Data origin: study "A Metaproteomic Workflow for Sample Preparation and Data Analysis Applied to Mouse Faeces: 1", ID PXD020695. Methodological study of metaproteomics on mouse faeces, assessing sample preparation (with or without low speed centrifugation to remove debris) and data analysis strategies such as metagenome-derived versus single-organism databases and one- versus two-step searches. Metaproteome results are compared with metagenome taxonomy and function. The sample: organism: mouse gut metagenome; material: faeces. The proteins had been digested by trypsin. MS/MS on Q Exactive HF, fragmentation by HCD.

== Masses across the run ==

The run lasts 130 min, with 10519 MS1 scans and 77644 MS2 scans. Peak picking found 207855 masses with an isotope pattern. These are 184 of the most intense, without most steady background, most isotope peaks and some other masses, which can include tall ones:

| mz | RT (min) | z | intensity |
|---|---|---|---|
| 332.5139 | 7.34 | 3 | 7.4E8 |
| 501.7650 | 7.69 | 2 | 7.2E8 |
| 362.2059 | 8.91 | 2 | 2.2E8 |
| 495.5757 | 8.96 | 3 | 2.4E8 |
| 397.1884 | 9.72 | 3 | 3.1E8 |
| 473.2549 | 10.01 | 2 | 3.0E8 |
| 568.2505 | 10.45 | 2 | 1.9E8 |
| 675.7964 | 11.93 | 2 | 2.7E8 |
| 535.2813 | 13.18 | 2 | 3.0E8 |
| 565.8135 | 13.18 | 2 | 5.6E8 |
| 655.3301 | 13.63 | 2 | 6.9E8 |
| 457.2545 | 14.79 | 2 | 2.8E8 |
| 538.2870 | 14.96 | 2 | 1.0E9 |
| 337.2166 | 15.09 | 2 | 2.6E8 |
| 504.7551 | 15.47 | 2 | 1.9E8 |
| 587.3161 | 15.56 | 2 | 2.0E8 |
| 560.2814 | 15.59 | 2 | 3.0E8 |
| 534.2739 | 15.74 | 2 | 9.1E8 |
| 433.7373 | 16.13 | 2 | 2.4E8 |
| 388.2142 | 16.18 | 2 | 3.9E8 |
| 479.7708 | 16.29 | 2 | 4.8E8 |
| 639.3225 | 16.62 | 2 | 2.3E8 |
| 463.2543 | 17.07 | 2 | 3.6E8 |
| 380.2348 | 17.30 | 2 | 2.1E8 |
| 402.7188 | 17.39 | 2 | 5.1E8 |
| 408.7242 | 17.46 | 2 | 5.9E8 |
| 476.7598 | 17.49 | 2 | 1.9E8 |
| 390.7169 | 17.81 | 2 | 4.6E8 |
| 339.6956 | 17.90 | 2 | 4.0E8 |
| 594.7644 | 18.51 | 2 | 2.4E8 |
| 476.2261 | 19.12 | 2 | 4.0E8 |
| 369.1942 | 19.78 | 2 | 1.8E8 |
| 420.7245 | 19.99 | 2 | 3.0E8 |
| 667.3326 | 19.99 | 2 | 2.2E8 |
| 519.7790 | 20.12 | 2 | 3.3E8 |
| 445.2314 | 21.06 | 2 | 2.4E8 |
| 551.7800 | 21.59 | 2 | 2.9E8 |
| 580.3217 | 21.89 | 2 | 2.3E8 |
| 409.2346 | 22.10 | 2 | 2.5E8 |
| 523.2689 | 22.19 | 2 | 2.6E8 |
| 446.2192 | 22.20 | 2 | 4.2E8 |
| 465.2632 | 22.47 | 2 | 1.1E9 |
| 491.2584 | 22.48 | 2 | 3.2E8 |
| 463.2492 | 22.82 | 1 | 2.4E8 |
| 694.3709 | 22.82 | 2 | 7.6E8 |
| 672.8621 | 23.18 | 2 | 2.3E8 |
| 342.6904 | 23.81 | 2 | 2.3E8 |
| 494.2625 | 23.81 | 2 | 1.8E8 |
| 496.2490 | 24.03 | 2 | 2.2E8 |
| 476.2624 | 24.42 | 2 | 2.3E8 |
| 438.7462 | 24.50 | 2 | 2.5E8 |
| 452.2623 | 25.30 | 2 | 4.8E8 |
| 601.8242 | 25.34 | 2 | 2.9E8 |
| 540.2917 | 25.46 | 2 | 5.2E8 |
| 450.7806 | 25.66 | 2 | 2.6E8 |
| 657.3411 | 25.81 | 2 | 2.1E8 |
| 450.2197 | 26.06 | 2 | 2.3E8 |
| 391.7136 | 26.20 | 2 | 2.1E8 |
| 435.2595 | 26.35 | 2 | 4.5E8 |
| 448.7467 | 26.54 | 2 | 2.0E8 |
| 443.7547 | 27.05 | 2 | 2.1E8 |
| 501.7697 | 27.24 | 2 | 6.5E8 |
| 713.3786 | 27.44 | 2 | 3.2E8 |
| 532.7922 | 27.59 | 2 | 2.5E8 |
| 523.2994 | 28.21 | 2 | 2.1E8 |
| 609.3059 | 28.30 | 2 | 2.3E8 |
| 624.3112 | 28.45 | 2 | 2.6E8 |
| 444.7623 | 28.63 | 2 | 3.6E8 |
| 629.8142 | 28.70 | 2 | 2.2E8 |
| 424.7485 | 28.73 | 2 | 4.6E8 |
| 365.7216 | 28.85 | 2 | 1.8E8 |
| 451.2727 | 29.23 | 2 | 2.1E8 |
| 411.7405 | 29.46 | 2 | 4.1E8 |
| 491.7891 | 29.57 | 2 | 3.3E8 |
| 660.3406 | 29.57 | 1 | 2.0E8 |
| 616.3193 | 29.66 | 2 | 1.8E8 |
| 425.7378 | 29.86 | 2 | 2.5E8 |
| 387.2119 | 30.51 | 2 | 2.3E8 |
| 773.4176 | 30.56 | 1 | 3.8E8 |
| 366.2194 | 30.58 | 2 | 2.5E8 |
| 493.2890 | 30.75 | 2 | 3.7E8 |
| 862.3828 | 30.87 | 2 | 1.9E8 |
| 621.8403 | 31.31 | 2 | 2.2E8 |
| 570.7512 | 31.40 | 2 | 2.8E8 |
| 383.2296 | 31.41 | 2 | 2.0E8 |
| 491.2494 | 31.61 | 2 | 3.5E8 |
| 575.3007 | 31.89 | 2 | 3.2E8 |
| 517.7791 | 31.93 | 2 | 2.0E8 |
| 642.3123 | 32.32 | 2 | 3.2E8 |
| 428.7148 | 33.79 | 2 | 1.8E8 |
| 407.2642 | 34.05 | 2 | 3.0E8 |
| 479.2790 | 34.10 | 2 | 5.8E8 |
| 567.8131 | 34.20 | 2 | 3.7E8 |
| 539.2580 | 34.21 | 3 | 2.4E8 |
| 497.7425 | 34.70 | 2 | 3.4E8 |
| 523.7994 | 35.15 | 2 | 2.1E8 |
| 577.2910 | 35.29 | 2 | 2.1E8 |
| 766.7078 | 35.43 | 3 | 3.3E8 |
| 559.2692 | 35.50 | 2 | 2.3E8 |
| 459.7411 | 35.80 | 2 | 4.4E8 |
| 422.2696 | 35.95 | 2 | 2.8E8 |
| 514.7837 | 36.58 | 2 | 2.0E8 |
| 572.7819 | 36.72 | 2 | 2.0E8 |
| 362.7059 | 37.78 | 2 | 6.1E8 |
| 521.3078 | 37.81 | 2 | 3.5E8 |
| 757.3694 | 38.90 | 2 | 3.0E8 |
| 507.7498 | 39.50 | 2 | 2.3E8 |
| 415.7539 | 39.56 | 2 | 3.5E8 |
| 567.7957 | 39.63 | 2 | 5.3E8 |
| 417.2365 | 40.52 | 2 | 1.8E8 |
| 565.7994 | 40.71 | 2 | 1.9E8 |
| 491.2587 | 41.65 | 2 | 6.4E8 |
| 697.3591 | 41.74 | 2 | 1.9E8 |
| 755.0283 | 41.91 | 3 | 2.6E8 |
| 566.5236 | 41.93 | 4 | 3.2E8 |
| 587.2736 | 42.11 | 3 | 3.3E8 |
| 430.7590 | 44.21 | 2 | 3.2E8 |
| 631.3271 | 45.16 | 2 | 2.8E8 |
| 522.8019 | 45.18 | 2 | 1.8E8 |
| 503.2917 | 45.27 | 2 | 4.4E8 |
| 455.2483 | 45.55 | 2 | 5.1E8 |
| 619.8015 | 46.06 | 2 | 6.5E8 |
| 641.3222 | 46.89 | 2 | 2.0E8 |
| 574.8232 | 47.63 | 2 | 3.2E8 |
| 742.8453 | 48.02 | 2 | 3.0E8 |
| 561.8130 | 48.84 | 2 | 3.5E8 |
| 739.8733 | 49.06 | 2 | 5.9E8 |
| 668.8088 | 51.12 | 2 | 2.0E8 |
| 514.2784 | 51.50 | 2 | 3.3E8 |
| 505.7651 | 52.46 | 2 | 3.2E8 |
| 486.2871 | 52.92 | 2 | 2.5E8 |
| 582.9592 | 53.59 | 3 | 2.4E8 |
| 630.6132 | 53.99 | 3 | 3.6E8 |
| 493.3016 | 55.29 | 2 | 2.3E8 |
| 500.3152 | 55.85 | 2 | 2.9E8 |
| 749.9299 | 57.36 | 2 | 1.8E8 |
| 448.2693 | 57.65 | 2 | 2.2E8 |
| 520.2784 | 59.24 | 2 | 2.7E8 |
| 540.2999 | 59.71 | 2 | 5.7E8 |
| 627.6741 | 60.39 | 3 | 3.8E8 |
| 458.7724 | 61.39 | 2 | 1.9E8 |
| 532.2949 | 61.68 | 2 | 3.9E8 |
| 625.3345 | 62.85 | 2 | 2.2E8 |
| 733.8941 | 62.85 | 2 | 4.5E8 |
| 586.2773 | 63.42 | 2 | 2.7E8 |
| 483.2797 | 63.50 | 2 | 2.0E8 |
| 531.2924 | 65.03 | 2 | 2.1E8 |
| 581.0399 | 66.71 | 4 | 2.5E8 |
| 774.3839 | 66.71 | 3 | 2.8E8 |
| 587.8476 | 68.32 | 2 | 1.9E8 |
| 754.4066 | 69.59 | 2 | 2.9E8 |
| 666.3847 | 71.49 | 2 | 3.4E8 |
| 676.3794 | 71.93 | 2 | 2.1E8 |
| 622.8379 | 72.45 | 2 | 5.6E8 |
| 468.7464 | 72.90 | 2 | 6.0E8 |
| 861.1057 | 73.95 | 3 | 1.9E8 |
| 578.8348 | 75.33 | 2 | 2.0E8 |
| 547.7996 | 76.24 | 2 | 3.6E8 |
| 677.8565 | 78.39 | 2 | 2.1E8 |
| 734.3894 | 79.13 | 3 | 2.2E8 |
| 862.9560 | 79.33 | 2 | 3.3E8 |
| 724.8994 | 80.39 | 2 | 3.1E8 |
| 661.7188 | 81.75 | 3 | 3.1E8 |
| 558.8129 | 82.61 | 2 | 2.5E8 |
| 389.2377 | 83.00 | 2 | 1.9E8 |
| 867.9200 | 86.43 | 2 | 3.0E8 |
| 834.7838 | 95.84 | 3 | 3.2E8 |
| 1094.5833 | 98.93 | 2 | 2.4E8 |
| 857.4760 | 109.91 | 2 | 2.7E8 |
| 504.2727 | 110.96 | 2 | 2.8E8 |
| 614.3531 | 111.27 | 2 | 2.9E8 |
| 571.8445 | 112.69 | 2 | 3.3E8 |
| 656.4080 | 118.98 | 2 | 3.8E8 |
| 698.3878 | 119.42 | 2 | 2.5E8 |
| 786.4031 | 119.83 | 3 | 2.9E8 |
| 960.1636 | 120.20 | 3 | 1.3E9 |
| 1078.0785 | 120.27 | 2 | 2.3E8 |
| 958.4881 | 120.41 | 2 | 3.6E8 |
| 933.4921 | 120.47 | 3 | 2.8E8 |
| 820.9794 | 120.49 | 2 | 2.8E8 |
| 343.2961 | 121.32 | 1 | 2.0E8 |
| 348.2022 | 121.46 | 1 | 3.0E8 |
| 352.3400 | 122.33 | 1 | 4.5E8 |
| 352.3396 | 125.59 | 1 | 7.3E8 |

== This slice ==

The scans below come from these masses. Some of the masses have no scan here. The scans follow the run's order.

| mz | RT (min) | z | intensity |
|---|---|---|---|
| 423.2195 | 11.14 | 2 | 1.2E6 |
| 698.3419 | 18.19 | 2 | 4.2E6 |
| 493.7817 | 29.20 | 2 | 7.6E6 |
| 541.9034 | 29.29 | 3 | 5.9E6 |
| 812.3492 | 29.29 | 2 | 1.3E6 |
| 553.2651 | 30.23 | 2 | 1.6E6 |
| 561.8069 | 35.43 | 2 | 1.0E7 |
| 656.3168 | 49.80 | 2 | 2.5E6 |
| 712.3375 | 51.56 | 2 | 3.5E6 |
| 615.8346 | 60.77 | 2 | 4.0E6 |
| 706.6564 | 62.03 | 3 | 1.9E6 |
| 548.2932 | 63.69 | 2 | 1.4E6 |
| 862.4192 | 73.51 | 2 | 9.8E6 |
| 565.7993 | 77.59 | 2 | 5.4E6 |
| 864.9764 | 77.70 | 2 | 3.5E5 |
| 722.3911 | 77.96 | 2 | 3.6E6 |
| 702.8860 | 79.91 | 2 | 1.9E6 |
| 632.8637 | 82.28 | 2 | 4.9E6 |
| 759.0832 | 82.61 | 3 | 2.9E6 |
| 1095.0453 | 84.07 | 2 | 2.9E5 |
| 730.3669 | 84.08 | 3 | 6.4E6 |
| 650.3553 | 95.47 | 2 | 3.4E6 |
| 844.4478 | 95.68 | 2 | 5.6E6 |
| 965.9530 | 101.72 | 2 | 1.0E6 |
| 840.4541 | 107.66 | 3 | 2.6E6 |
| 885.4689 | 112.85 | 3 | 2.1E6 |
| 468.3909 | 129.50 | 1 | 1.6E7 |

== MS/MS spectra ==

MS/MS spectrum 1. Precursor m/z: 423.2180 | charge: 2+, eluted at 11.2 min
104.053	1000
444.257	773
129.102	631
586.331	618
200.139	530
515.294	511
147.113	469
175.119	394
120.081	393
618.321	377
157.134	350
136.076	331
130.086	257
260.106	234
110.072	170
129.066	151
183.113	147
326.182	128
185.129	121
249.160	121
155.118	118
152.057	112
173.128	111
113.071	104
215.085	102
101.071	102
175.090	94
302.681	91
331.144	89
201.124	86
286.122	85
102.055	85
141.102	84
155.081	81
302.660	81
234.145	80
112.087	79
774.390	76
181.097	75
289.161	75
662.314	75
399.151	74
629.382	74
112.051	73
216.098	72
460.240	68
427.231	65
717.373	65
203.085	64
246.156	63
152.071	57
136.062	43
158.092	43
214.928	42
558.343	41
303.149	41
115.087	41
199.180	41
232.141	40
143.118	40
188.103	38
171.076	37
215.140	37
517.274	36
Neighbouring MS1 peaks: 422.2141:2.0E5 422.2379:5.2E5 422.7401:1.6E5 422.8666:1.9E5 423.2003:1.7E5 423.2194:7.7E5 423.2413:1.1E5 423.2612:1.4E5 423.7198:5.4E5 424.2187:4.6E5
Sequences that fit:
#1 AGMAAPTAR, 95%
Peak annotations: 175.119 [y1+ +R], 246.156 [y2+ +A], 444.257 [y4+ +PT], 515.294 [y5+ +A], 586.331 [y6+ +A], 717.373 [y7+ +M], 774.390 [y8+ +G], 129.066 [b2+ +AG], 260.106 [b3+ +M], 331.144 [b4+ +A], 158.092 [y1-NH3+], 427.231 [y4-NH3+], 101.071 [a2+], 303.149 [a4+], 104.053 [imm. M], 112.087 [imm. R-NH3]

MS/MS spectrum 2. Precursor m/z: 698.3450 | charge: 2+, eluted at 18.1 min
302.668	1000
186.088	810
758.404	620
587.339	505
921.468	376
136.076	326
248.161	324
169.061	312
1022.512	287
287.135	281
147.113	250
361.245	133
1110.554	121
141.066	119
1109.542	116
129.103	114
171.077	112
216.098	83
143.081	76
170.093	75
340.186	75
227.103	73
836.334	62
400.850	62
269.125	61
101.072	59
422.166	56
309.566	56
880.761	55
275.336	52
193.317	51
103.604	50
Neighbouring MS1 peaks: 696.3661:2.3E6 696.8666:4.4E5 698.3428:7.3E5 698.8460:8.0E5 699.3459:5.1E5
Sequences that fit:
#1 ANTSTYGNPEITK, 99%
Peak annotations: 147.113 [y1+ +K], 248.161 [y2+ +T], 361.245 [y3+ +I], 587.339 [y5+ +PE], 758.404 [y7+ +GN], 921.468 [y8+ +Y], 1022.512 [y9+ +T], 1109.542 [y10+ +S], 186.088 [b2+ +AN], 287.135 [b3+ +T], 129.103 [y1-H2O+], 169.061 [b2-NH3+], 269.125 [b3-H2O+], 216.098 [int. NT], 227.103 [int. PE], 340.186 [int. PEI], 136.076 [imm. Y], 1110.554 [y10+ isotope]

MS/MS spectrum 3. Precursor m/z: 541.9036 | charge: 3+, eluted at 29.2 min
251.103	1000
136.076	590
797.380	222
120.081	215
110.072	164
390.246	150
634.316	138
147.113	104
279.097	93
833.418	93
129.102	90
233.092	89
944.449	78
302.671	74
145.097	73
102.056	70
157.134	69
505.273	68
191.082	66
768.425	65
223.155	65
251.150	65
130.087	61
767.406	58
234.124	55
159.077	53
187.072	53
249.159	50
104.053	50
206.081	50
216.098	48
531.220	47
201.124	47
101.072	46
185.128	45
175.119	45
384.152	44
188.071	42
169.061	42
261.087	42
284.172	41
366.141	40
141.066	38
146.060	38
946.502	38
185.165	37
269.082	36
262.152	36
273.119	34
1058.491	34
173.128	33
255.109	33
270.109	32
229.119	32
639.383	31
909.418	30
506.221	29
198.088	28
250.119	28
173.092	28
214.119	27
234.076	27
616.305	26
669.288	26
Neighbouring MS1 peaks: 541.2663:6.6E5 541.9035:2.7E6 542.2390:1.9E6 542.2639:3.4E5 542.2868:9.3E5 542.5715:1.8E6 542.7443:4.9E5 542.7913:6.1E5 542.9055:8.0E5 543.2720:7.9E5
Sequences that fit:
#1 DYEGTNFYEDSRK, 99%
Peak annotations: 147.113 [y1+ +K], 390.246 [y3+ +SR], 505.273 [y4+ +D], 634.316 [y5+ +E], 797.380 [y6+ +Y], 944.449 [y7+ +F], 1058.491 [y8+ +N], 279.097 [b2+ +DY], 129.102 [y1-H2O+], 130.087 [y1-NH3+], 616.305 [y5-H2O+], 261.087 [b2-H2O+], 251.103 [a2+], 141.066 [int. GT-H2O], 159.077 [int. GT], 169.061 [int. EG-H2O], 187.072 [int. EG], 198.088 [int. TN-H2O], 216.098 [int. TN], 255.109 [int. GTN-H2O], 273.119 [int. GTN], 102.056 [imm. E], 120.081 [imm. F], 136.076 [imm. Y]

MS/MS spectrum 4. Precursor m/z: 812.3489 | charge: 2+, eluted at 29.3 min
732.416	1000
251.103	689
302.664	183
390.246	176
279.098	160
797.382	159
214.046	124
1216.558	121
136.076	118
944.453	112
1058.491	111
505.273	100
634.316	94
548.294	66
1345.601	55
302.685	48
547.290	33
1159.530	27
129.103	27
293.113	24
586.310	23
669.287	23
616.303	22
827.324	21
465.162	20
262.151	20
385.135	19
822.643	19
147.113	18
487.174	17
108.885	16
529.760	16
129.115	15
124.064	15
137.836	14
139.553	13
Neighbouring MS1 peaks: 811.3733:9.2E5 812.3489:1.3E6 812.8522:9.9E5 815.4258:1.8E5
The same neutral mass as scan 3, at another charge and at about the same time. The peaks in common include that scan's b2+, y1+, y3+, y4+, y5+, y6+, y7+ and y8+.
Sequences that fit:
#1 DYEGTNFYEDSRK, 99%
Peak annotations: 147.113 [y1+ +K], 390.246 [y3+ +SR], 505.273 [y4+ +D], 634.316 [y5+ +E], 797.382 [y6+ +Y], 944.453 [y7+ +F], 1058.491 [y8+ +N], 1159.530 [y9+ +T], 1216.558 [y10+ +G], 1345.601 [y11+ +E], 279.098 [b2+ +DY], 465.162 [b4+ +EG], 827.324 [b7+ +TNF], 129.103 [y1-H2O+], 616.303 [y5-H2O+], 251.103 [a2+], 293.113 [int. YE], 129.115 [imm. R], 136.076 [imm. Y]

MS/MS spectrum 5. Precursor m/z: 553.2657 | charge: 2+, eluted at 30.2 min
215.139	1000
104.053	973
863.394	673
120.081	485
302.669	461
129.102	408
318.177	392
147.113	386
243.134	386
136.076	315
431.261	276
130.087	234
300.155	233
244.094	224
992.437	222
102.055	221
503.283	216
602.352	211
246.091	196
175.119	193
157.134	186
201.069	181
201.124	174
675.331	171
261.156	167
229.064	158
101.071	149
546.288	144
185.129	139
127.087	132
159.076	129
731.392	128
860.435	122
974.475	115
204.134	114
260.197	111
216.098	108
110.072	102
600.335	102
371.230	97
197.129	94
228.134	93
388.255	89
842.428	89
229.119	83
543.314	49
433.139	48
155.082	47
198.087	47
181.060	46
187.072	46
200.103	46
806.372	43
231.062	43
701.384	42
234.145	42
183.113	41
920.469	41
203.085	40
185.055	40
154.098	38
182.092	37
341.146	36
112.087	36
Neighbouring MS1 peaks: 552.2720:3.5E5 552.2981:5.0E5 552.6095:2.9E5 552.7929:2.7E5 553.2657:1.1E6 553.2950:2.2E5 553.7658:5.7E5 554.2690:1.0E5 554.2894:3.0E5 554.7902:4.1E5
Sequences that fit: unassigned

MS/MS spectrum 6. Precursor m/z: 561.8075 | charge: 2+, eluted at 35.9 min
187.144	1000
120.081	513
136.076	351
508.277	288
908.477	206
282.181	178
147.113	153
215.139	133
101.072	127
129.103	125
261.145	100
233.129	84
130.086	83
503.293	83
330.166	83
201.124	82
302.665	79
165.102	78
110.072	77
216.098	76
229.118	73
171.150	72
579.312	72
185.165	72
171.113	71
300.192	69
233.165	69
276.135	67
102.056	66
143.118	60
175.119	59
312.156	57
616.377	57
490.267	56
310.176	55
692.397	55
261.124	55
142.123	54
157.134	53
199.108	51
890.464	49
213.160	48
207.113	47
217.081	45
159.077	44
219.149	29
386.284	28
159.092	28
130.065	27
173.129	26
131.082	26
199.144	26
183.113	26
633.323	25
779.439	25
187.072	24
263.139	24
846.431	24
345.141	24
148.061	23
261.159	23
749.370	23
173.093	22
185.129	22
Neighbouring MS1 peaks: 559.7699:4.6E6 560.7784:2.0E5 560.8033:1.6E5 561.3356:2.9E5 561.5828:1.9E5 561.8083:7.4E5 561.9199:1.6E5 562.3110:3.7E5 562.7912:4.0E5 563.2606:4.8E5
Sequences that fit:
#1 TIDTLAPTYK, 99%
Peak annotations: 147.113 [y1+ +K], 310.176 [y2+ +Y], 508.277 [y4+ +PT], 579.312 [y5+ +A], 692.397 [y6+ +L], 908.477 [y8+ +DT], 215.139 [b2+ +TI], 330.166 [b3+ +D], 129.103 [y1-H2O+], 130.086 [y1-NH3+], 490.267 [y4-H2O+], 890.464 [y8-H2O+], 312.156 [b3-H2O+], 187.144 [a2+], 157.134 [int. LA-CO], 171.113 [int. PT-CO], 185.129 [int. LA], 199.108 [int. PT], 201.124 [int. ID-CO], 217.081 [int. DT], 229.118 [int. ID], 282.181 [int. LAP], 136.076 [imm. Y]

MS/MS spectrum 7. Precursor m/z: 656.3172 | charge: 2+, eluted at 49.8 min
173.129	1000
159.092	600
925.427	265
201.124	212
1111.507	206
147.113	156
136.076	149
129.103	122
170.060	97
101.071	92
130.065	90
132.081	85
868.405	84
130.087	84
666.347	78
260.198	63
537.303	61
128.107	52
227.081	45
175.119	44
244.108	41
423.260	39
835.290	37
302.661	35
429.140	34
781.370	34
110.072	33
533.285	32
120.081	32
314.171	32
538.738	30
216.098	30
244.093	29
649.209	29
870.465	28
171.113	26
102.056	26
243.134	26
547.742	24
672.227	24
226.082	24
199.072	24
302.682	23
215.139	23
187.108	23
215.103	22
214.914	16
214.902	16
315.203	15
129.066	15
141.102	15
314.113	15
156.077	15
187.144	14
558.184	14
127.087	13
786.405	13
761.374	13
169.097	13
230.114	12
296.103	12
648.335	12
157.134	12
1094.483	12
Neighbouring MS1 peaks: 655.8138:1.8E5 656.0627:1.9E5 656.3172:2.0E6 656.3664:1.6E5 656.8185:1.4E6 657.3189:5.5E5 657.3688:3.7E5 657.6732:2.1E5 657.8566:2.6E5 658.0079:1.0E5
Sequences that fit:
#1 TVWGSDENYIK, 99%
Peak annotations: 147.113 [y1+ +K], 260.198 [y2+ +I], 423.260 [y3+ +Y], 537.303 [y4+ +N], 666.347 [y5+ +E], 781.370 [y6+ +D], 868.405 [y7+ +S], 925.427 [y8+ +G], 1111.507 [y9+ +W], 201.124 [b2+ +TV], 129.103 [y1-H2O+], 130.087 [y1-NH3+], 648.335 [y5-H2O+], 1094.483 [y9-NH3+], 547.742 [y9-NH3++], 173.129 [a2+], 216.098 [int. EN-CO], 226.082 [int. EN-H2O], 244.093 [int. EN], 244.108 [int. WG], 102.056 [imm. E], 136.076 [imm. Y], 159.092 [imm. W]

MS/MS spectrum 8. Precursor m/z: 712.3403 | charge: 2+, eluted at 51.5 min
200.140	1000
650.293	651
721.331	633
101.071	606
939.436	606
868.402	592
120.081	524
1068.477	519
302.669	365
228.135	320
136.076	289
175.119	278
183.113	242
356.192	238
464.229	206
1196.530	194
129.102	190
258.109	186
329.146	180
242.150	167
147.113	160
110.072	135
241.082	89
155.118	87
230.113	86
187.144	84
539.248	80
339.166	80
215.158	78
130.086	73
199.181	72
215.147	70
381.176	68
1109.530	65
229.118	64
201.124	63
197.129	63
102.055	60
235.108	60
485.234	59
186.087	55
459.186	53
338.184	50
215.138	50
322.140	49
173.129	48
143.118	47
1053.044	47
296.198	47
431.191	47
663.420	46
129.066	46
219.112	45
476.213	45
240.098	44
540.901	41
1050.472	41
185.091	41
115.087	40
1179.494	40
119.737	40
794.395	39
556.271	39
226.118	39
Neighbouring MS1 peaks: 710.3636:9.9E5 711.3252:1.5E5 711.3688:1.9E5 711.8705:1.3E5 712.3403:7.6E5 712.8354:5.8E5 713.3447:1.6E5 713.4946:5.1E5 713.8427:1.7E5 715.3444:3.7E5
Sequences that fit:
#1 NLQEAFAGESMAR, 99%
Peak annotations: 175.119 [y1+ +R], 464.229 [y4+ +SMA], 650.293 [y6+ +GE], 721.331 [y7+ +A], 868.402 [y8+ +F], 939.436 [y9+ +A], 1068.477 [y10+ +E], 1196.530 [y11+ +Q], 228.135 [b2+ +NL], 356.192 [b3+ +Q], 485.234 [b4+ +E], 556.271 [b5+ +A], 1050.472 [y10-H2O+], 338.184 [b3-H2O+], 339.166 [b3-NH3+], 539.248 [b5-NH3+], 200.140 [a2+], 129.066 [int. AG], 219.112 [int. AF], 230.113 [int. QE-CO], 240.098 [int. QE-H2O], 242.150 [int. LQ], 258.109 [int. QE], 329.146 [int. QEA], 476.213 [int. QEAF], 101.071 [imm. Q], 102.055 [imm. E], 120.081 [imm. F]

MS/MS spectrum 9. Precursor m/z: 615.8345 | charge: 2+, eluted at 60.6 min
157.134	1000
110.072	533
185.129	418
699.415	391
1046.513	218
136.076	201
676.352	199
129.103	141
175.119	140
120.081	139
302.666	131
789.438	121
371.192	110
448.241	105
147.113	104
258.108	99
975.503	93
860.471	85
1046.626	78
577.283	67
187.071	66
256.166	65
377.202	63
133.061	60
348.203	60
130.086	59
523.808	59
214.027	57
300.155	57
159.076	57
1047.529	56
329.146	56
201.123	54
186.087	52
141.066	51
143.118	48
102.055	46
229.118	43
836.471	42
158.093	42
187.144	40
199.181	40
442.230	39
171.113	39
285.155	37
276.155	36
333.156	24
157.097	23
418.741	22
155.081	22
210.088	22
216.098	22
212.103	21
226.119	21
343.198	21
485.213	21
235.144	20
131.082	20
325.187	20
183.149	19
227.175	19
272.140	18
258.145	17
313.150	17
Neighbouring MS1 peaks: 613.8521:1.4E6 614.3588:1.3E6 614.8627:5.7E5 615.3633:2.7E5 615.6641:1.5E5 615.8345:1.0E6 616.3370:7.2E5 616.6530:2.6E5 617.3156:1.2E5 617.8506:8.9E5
Sequences that fit:
#1 AIADAIVEATEK, 99%
Peak annotations: 147.113 [y1+ +K], 276.155 [y2+ +E], 377.202 [y3+ +T], 448.241 [y4+ +A], 577.283 [y5+ +E], 676.352 [y6+ +V], 789.438 [y7+ +I], 860.471 [y8+ +A], 975.503 [y9+ +D], 185.129 [b2+ +AI], 256.166 [b3+ +A], 371.192 [b4+ +D], 442.230 [b5+ +A], 129.103 [y1-H2O+], 130.086 [y1-NH3+], 258.145 [y2-H2O+], 157.134 [a2+], 343.198 [a4+], 159.076 [int. AD-CO], 187.071 [int. AD], 201.123 [int. VE-CO], 229.118 [int. VE], 258.108 [int. ADA], 300.155 [int. IAD], 102.055 [imm. E]

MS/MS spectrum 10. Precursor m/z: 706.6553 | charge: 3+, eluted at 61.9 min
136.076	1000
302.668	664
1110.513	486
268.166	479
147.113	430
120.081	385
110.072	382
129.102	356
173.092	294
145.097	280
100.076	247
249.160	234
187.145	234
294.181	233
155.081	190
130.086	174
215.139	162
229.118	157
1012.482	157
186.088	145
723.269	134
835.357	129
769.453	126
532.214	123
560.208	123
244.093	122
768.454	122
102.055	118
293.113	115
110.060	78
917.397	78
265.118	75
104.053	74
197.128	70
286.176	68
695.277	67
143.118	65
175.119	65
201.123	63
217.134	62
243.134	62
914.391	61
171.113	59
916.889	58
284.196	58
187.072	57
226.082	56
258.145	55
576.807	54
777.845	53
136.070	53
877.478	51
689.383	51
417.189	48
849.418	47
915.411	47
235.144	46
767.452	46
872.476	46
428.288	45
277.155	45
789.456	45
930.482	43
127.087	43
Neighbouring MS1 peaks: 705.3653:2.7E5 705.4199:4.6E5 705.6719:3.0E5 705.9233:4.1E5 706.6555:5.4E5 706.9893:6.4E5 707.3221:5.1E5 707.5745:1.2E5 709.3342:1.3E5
Sequences that fit:
#1 ATLYDGSYHPVDSSEMAFK, 90%
Peak annotations: 147.113 [y1+ +K], 294.181 [y2+ +F], 914.391 [y8+], 1110.513 [y10+ +PV], 777.845 [y14++], 835.357 [y15++ +D], 916.889 [y16++ +Y], 173.092 [b2+ +AT], 286.176 [b3+ +L], 129.102 [y1-H2O+], 130.086 [y1-NH3+], 277.155 [y2-NH3+], 155.081 [b2-H2O+], 268.166 [b3-H2O+], 145.097 [a2+], 187.145 [int. TL-CO], 197.128 [int. PV], 215.139 [int. TL], 102.055 [imm. E], 104.053 [imm. M], 110.072 [imm. H], 120.081 [imm. F], 136.076 [imm. Y], 917.397 [y16++ isotope]

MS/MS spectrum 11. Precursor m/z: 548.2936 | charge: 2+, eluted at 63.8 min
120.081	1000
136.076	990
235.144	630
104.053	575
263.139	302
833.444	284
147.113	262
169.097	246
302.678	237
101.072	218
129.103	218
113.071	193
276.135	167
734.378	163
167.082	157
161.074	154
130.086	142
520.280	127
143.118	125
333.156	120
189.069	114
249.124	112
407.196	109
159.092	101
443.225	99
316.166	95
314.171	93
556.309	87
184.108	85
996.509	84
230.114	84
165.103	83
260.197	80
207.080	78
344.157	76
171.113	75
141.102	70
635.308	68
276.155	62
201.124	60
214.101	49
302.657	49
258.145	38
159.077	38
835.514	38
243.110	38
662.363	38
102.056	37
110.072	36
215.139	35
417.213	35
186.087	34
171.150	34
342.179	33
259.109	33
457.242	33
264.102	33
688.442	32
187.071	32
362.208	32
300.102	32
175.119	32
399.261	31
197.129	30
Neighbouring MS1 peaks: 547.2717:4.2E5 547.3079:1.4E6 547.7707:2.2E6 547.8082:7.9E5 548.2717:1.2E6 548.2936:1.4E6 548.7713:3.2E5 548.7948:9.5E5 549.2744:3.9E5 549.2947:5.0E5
Sequences that fit:
#1 VYVVDIMEK, 99%
Peak annotations: 147.113 [y1+ +K], 276.155 [y2+ +E], 407.196 [y3+ +M], 520.280 [y4+ +I], 635.308 [y5+ +D], 734.378 [y6+ +V], 833.444 [y7+ +V], 996.509 [y8+ +Y], 263.139 [b2+ +VY], 362.208 [b3+ +V], 129.103 [y1-H2O+], 130.086 [y1-NH3+], 258.145 [y2-H2O+], 235.144 [a2+], 314.171 [int. VVD], 102.056 [imm. E], 104.053 [imm. M], 136.076 [imm. Y]

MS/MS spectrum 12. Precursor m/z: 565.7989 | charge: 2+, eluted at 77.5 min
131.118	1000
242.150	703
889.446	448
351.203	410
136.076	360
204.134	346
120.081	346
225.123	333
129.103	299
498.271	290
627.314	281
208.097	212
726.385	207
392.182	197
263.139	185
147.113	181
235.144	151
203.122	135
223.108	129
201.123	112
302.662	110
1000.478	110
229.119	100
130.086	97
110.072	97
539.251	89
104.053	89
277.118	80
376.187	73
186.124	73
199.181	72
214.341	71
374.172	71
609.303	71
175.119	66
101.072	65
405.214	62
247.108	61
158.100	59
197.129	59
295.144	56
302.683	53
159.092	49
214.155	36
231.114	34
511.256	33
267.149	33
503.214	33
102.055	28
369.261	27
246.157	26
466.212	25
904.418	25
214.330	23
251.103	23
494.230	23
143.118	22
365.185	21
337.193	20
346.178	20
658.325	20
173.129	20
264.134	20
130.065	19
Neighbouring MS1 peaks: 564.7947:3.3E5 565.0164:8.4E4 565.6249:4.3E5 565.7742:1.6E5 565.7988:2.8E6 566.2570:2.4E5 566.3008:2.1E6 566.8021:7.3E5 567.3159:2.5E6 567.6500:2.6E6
Sequences that fit:
#1 LQYVEFFGK, 99%
Peak annotations: 147.113 [y1+ +K], 204.134 [y2+ +G], 351.203 [y3+ +F], 498.271 [y4+ +F], 627.314 [y5+ +E], 726.385 [y6+ +V], 889.446 [y7+ +Y], 242.150 [b2+ +LQ], 405.214 [b3+ +Y], 129.103 [y1-H2O+], 130.086 [y1-NH3+], 186.124 [y2-H2O+], 609.303 [y5-H2O+], 1000.478 [y8-NH3+], 225.123 [b2-NH3+], 214.155 [a2+], 201.123 [int. VE-CO], 229.119 [int. VE], 235.144 [int. YV-CO], 263.139 [int. YV], 267.149 [int. FF-CO], 277.118 [int. EF], 295.144 [int. FF], 374.172 [int. YVE-H2O], 376.187 [int. VEF], 392.182 [int. YVE], 539.251 [int. YVEF], 101.072 [imm. Q], 102.055 [imm. E], 120.081 [imm. F], 136.076 [imm. Y]

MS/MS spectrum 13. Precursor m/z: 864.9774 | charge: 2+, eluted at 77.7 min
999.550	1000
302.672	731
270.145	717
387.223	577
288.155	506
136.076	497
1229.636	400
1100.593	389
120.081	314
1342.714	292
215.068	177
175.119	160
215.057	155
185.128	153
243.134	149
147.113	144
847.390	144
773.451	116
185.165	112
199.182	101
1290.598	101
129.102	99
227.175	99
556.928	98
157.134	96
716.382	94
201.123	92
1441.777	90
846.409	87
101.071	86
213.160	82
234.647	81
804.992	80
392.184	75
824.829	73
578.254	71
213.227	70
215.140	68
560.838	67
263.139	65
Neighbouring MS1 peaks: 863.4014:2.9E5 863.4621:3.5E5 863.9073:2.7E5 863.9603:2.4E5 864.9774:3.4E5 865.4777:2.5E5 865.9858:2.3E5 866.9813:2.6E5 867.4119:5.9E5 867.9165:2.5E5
Sequences that fit:
#1 STVVIETPEGVEVLTR, 90%
Peak annotations: 175.119 [y1+ +R], 773.451 [y7+], 999.550 [y9+ +PE], 1100.593 [y10+ +T], 1229.636 [y11+ +E], 1342.714 [y12+ +I], 1441.777 [y13+ +V], 288.155 [b3+ +STV], 387.223 [b4+ +V], 270.145 [b3-H2O+], 185.165 [int. VI-CO], 201.123 [int. TV], 213.160 [int. VI], 215.140 [int. LT], 243.134 [int. IE]

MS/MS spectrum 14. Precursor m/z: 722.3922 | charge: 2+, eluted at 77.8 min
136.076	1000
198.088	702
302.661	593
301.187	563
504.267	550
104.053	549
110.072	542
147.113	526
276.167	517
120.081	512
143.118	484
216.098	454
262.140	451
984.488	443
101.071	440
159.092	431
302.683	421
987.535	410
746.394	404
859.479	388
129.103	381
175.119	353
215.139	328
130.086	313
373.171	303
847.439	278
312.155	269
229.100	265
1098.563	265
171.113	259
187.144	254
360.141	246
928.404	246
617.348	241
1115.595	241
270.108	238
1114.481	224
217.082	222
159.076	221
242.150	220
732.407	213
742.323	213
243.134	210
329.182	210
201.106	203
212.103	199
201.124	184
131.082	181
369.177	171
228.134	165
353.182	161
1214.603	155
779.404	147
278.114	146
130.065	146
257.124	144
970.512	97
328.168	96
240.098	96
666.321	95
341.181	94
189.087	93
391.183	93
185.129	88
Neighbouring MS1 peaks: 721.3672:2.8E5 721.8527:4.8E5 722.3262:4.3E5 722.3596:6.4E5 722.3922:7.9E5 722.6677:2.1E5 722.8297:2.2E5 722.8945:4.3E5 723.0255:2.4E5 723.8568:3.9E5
Sequences that fit:
#1 ASGLQQLEILEDK, 99%
Peak annotations: 147.113 [y1+ +K], 262.140 [y2+ +D], 391.183 [y3+ +E], 504.267 [y4+ +L], 617.348 [y5+ +I], 746.394 [y6+ +E], 859.479 [y7+ +L], 987.535 [y8+ +Q], 1115.595 [y9+ +Q], 159.076 [b2+ +AS], 216.098 [b3+ +G], 329.182 [b4+ +L], 129.103 [y1-H2O+], 130.086 [y1-NH3+], 373.171 [y3-H2O+], 970.512 [y8-NH3+], 1098.563 [y9-NH3+], 198.088 [b3-H2O+], 131.082 [a2+], 301.187 [a4+], 101.071 [imm. Q]

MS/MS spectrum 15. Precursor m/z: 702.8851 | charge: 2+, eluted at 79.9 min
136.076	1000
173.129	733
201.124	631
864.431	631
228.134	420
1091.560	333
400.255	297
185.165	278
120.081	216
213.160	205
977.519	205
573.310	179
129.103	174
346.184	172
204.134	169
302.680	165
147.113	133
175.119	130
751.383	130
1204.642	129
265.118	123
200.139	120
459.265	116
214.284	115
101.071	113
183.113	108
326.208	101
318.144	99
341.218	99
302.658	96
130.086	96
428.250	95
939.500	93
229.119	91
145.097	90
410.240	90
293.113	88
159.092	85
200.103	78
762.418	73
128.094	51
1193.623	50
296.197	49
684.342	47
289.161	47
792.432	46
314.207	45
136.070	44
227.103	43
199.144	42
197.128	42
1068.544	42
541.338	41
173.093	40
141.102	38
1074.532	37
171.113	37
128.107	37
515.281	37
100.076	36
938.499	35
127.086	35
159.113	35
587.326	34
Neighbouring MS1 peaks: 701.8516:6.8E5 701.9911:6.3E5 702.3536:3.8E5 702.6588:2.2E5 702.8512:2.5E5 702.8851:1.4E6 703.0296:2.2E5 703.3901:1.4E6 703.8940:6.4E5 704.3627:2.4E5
Sequences that fit:
#1 SIINLYQNLGGGR, 99%
Peak annotations: 175.119 [y1+ +R], 289.161 [y3+ +GG], 346.184 [y4+ +G], 459.265 [y5+ +L], 573.310 [y6+ +N], 864.431 [y8+ +YQ], 977.519 [y9+ +L], 1091.560 [y10+ +N], 1204.642 [y11+ +I], 201.124 [b2+ +SI], 314.207 [b3+ +I], 428.250 [b4+ +N], 541.338 [b5+ +L], 684.342 [y7-NH3+], 1074.532 [y10-NH3+], 183.113 [b2-H2O+], 296.197 [b3-H2O+], 410.240 [b4-H2O+], 173.129 [a2+], 400.255 [a4+], 171.113 [int. LG], 200.139 [int. IN-CO], 228.134 [int. IN], 341.218 [int. IIN], 101.071 [imm. Q], 136.076 [imm. Y]

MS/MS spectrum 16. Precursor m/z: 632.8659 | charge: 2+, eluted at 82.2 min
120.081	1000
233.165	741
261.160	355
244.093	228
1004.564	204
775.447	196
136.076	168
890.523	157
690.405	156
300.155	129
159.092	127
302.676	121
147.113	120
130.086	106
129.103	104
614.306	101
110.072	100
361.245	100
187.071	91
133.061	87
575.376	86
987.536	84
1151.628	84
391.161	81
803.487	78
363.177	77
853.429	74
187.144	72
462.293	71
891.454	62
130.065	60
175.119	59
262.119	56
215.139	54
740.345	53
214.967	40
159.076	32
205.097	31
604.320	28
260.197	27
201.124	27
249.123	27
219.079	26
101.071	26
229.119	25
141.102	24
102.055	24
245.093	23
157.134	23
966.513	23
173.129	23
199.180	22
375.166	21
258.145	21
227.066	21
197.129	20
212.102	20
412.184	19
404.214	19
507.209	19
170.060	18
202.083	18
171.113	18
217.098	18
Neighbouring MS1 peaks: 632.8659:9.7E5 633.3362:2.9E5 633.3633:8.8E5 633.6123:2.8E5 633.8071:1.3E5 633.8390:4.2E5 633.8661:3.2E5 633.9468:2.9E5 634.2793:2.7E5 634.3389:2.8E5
Sequences that fit:
#1 IFNSIDLTTLK, 99%
Peak annotations: 147.113 [y1+ +K], 260.197 [y2+ +L], 361.245 [y3+ +T], 462.293 [y4+ +T], 575.376 [y5+ +L], 690.405 [y6+ +D], 803.487 [y7+ +I], 890.523 [y8+ +S], 1004.564 [y9+ +N], 1151.628 [y10+ +F], 261.160 [b2+ +IF], 129.103 [y1-H2O+], 130.086 [y1-NH3+], 987.536 [y9-NH3+], 233.165 [a2+], 173.129 [int. SI-CO], 187.144 [int. LT-CO], 197.129 [int. LT-H2O], 201.124 [int. SI], 202.083 [int. NS], 215.139 [int. LT], 229.119 [int. ID], 262.119 [int. FN], 120.081 [imm. F]

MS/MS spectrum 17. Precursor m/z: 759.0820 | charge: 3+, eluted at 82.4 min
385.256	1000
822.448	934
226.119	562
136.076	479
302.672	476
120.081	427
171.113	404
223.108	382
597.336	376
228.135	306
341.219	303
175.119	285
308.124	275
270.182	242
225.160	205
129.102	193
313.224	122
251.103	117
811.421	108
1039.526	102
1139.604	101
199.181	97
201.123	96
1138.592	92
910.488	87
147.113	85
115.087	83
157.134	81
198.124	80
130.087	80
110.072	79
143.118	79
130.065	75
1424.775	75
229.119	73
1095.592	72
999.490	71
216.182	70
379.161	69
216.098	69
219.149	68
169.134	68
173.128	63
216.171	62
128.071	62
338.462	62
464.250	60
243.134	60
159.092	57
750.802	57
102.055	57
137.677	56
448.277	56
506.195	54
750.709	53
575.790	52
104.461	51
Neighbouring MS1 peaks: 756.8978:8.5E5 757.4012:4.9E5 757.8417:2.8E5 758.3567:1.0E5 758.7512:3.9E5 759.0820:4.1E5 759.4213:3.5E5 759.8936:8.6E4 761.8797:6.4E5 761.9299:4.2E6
Sequences that fit:
#1 IGVAISDRPEGPFIPQPDPIR with an M+1 precursor, 90%
Peak annotations: 175.119 [y1+ +R], 385.256 [y3+ +PI], 597.336 [y5+ +PD], 822.448 [y7+ +PQ], 171.113 [b2+ +IG], 270.182 [b3+ +V], 341.219 [b4+ +A], 143.118 [a2+], 313.224 [a4+], 173.128 [int. IS-CO], 198.124 [int. PQ-CO], 201.123 [int. IS], 226.119 [int. PQ], 228.135 [int. GVA], 102.055 [imm. E], 120.081 [imm. F]

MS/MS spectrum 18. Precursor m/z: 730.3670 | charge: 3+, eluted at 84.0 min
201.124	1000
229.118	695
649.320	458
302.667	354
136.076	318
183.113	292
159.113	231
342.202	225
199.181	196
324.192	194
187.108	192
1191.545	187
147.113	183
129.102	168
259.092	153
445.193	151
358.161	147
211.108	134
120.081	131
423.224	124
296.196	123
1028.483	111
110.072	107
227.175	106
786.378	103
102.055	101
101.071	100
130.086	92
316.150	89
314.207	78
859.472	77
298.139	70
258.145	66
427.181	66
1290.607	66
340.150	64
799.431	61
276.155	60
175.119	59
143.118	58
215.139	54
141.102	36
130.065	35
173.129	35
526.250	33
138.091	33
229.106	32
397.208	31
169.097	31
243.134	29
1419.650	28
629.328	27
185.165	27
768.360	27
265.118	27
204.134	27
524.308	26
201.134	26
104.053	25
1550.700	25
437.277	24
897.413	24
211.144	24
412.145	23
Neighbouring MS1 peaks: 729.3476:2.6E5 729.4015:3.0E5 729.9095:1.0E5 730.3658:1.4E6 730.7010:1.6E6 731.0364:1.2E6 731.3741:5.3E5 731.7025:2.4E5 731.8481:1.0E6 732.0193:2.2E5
Sequences that fit:
#1 EVLLSVEEVYNQHPEFEK, 99%
Peak annotations: 147.113 [y1+ +K], 276.155 [y2+ +E], 423.224 [y3+ +F], 649.320 [y5+ +PE], 786.378 [y6+ +H], 1028.483 [y8+ +NQ], 1191.545 [y9+ +Y], 1290.607 [y10+ +V], 1419.650 [y11+ +E], 229.118 [b2+ +EV], 342.202 [b3+ +L], 129.102 [y1-H2O+], 130.086 [y1-NH3+], 258.145 [y2-H2O+], 768.360 [y6-H2O+], 897.413 [y7-NH3+], 211.108 [b2-H2O+], 324.192 [b3-H2O+], 437.277 [b4-H2O+], 524.308 [b5-H2O+], 102.055 [a1+], 201.124 [a2+], 314.207 [a3+], 159.113 [int. SV-CO], 169.097 [int. SV-H2O], 187.108 [int. SV], 199.181 [int. LL-CO], 227.175 [int. LL], 259.092 [int. EE], 298.139 [int. SVE-H2O], 316.150 [int. SVE], 340.150 [int. VEE-H2O], 358.161 [int. VEE], 445.193 [int. SVEE], 101.071 [imm. Q], 110.072 [imm. H], 120.081 [imm. F], 136.076 [imm. Y]

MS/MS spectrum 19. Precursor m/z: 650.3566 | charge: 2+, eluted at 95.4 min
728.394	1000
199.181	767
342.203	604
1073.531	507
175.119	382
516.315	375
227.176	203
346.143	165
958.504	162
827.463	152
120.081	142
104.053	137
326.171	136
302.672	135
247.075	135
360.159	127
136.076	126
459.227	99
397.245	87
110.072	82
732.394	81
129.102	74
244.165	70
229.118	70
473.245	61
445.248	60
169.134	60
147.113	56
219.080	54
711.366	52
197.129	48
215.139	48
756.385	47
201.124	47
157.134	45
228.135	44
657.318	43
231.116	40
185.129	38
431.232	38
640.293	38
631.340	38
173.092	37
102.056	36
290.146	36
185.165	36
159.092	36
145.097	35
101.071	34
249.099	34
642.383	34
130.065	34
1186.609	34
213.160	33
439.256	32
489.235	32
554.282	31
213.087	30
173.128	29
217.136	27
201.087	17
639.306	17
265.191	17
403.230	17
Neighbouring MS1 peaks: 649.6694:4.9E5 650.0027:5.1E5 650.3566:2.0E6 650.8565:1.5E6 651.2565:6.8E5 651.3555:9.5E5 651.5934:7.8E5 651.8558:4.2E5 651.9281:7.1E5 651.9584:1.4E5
Sequences that fit: none found

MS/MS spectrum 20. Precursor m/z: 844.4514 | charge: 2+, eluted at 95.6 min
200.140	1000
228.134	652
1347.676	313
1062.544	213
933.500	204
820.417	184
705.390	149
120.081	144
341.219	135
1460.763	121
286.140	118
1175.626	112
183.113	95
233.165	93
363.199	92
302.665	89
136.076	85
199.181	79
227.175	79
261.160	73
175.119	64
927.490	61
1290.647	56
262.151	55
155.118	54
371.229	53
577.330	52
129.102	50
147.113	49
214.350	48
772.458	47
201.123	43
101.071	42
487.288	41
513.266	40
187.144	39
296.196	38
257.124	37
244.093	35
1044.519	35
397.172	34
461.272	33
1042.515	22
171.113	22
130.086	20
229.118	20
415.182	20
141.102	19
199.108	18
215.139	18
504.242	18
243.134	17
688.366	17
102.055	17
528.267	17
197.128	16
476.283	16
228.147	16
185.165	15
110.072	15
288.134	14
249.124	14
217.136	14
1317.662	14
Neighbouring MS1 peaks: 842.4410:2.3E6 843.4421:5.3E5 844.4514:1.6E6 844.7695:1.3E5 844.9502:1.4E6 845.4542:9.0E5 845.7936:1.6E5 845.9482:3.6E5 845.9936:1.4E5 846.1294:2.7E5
Sequences that fit: no peptide assigned

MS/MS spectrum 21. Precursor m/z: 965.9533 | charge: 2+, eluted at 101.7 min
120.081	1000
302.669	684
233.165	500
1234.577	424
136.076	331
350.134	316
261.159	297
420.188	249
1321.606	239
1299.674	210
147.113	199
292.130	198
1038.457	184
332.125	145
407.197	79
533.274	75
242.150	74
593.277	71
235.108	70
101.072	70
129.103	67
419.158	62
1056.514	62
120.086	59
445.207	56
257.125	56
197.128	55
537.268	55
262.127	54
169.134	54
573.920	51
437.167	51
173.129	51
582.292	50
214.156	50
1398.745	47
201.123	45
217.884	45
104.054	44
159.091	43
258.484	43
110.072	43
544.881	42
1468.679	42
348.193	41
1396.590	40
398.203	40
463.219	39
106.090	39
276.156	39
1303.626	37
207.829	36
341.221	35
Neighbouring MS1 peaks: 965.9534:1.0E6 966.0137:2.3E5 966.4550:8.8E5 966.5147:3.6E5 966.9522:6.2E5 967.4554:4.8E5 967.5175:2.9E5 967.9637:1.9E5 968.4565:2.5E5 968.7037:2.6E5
Sequences that fit:
#1 LFSDFSPVSTEQWMEK, 99%
Peak annotations: 147.113 [y1+ +K], 276.156 [y2+ +E], 407.197 [y3+ +M], 593.277 [y4+ +W], 1038.457 [y8+], 1234.577 [y10+ +PV], 1321.606 [y11+ +S], 1468.679 [y12+ +F], 261.159 [b2+ +LF], 348.193 [b3+ +S], 463.219 [b4+ +D], 129.103 [y1-H2O+], 445.207 [b4-H2O+], 233.165 [a2+], 169.134 [int. PV-CO], 197.128 [int. PV], 235.108 [int. FS], 332.125 [int. FSD-H2O], 350.134 [int. FSD], 437.167 [int. SDFS], 101.072 [imm. Q], 104.054 [imm. M], 120.081 [imm. F], 159.091 [imm. W]

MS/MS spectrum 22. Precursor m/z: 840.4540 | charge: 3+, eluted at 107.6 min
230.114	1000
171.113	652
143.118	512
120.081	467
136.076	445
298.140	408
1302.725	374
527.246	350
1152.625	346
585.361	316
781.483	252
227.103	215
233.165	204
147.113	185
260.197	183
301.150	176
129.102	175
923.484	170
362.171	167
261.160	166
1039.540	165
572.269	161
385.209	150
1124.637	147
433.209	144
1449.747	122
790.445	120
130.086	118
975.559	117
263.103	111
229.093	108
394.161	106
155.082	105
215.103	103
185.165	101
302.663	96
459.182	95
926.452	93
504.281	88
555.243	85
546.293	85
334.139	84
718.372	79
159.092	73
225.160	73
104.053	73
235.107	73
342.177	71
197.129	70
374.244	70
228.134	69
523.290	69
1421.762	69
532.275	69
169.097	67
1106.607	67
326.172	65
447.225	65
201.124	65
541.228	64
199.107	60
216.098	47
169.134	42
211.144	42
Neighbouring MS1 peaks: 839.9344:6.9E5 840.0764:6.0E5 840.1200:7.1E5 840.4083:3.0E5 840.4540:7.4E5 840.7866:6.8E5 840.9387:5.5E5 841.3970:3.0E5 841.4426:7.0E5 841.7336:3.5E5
Sequences that fit:
#1 AVVDFITENNLPVMGHPVPVEIK with an M+1 precursor, 85%
Peak annotations: 147.113 [y1+ +K], 260.197 [y2+ +I], 585.361 [y5+ +PVE], 781.483 [y7+ +PV], 975.559 [y9+ +GH], 1106.607 [y10+ +M], 1302.725 [y12+ +PV], 171.113 [b2+ +AV], 385.209 [b4+ +VD], 532.275 [b5+ +F], 129.102 [y1-H2O+], 130.086 [y1-NH3+], 143.118 [a2+], 504.281 [a5+], 326.172 [int. PVE], 342.177 [int. NNL], 362.171 [int. VDF], 459.182 [int. TENN], 104.053 [imm. M], 120.081 [imm. F]

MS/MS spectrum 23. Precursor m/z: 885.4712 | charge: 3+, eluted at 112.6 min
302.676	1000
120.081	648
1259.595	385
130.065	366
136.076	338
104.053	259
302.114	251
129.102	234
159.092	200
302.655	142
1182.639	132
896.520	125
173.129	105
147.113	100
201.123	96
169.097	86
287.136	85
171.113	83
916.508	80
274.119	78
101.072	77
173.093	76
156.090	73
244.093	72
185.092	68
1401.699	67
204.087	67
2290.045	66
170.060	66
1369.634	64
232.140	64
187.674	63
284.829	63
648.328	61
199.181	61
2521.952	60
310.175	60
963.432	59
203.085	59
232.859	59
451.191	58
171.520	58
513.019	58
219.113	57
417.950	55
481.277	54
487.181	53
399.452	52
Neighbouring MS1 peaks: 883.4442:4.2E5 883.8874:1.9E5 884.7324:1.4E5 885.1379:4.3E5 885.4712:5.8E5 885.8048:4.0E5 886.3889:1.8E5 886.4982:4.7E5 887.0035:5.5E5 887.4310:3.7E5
Sequences that fit:
#1 LGREDILVTAGGVIPAQDYDFLYK with an M+1 precursor, 90%
Peak annotations: 147.113 [y1+ +K], 310.175 [y2+ +Y], 963.432 [y7+], 1259.595 [y10+ +PAQ], 171.113 [b2+ +LG], 896.520 [b8+], 1182.639 [b12+], 129.102 [y1-H2O+], 287.136 [int. TAGG], 101.072 [imm. Q], 120.081 [imm. F], 136.076 [imm. Y]

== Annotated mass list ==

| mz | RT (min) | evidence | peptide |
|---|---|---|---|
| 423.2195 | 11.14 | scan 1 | AGMAAPTAR |
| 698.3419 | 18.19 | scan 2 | ANTSTYGNPEITK |
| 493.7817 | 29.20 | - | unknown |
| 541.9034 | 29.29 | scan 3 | DYEGTNFYEDSRK |
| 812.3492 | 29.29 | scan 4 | DYEGTNFYEDSRK |
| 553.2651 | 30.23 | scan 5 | unknown |
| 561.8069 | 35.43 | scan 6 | TIDTLAPTYK |
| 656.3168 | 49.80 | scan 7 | TVWGSDENYIK |
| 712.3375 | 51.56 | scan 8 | NLQEAFAGESMAR |
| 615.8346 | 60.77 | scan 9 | AIADAIVEATEK |
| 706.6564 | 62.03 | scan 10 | ATLYDGSYHPVDSSEMAFK |
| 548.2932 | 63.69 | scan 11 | VYVVDIMEK |
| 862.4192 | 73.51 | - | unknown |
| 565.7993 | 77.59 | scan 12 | LQYVEFFGK |
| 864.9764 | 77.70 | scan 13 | STVVIETPEGVEVLTR |
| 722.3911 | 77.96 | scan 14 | ASGLQQLEILEDK |
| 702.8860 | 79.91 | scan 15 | SIINLYQNLGGGR |
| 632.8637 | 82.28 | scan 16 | IFNSIDLTTLK |
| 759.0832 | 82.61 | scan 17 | IGVAISDRPEGPFIPQPDPIR with an M+1 precursor |
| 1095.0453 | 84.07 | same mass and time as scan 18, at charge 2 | EVLLSVEEVYNQHPEFEK |
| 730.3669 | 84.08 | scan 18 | EVLLSVEEVYNQHPEFEK |
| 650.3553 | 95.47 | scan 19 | unknown |
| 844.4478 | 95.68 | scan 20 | unknown |
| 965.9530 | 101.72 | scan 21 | LFSDFSPVSTEQWMEK |
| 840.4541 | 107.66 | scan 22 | AVVDFITENNLPVMGHPVPVEIK with an M+1 precursor |
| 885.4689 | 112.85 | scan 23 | LGREDILVTAGGVIPAQDYDFLYK with an M+1 precursor |
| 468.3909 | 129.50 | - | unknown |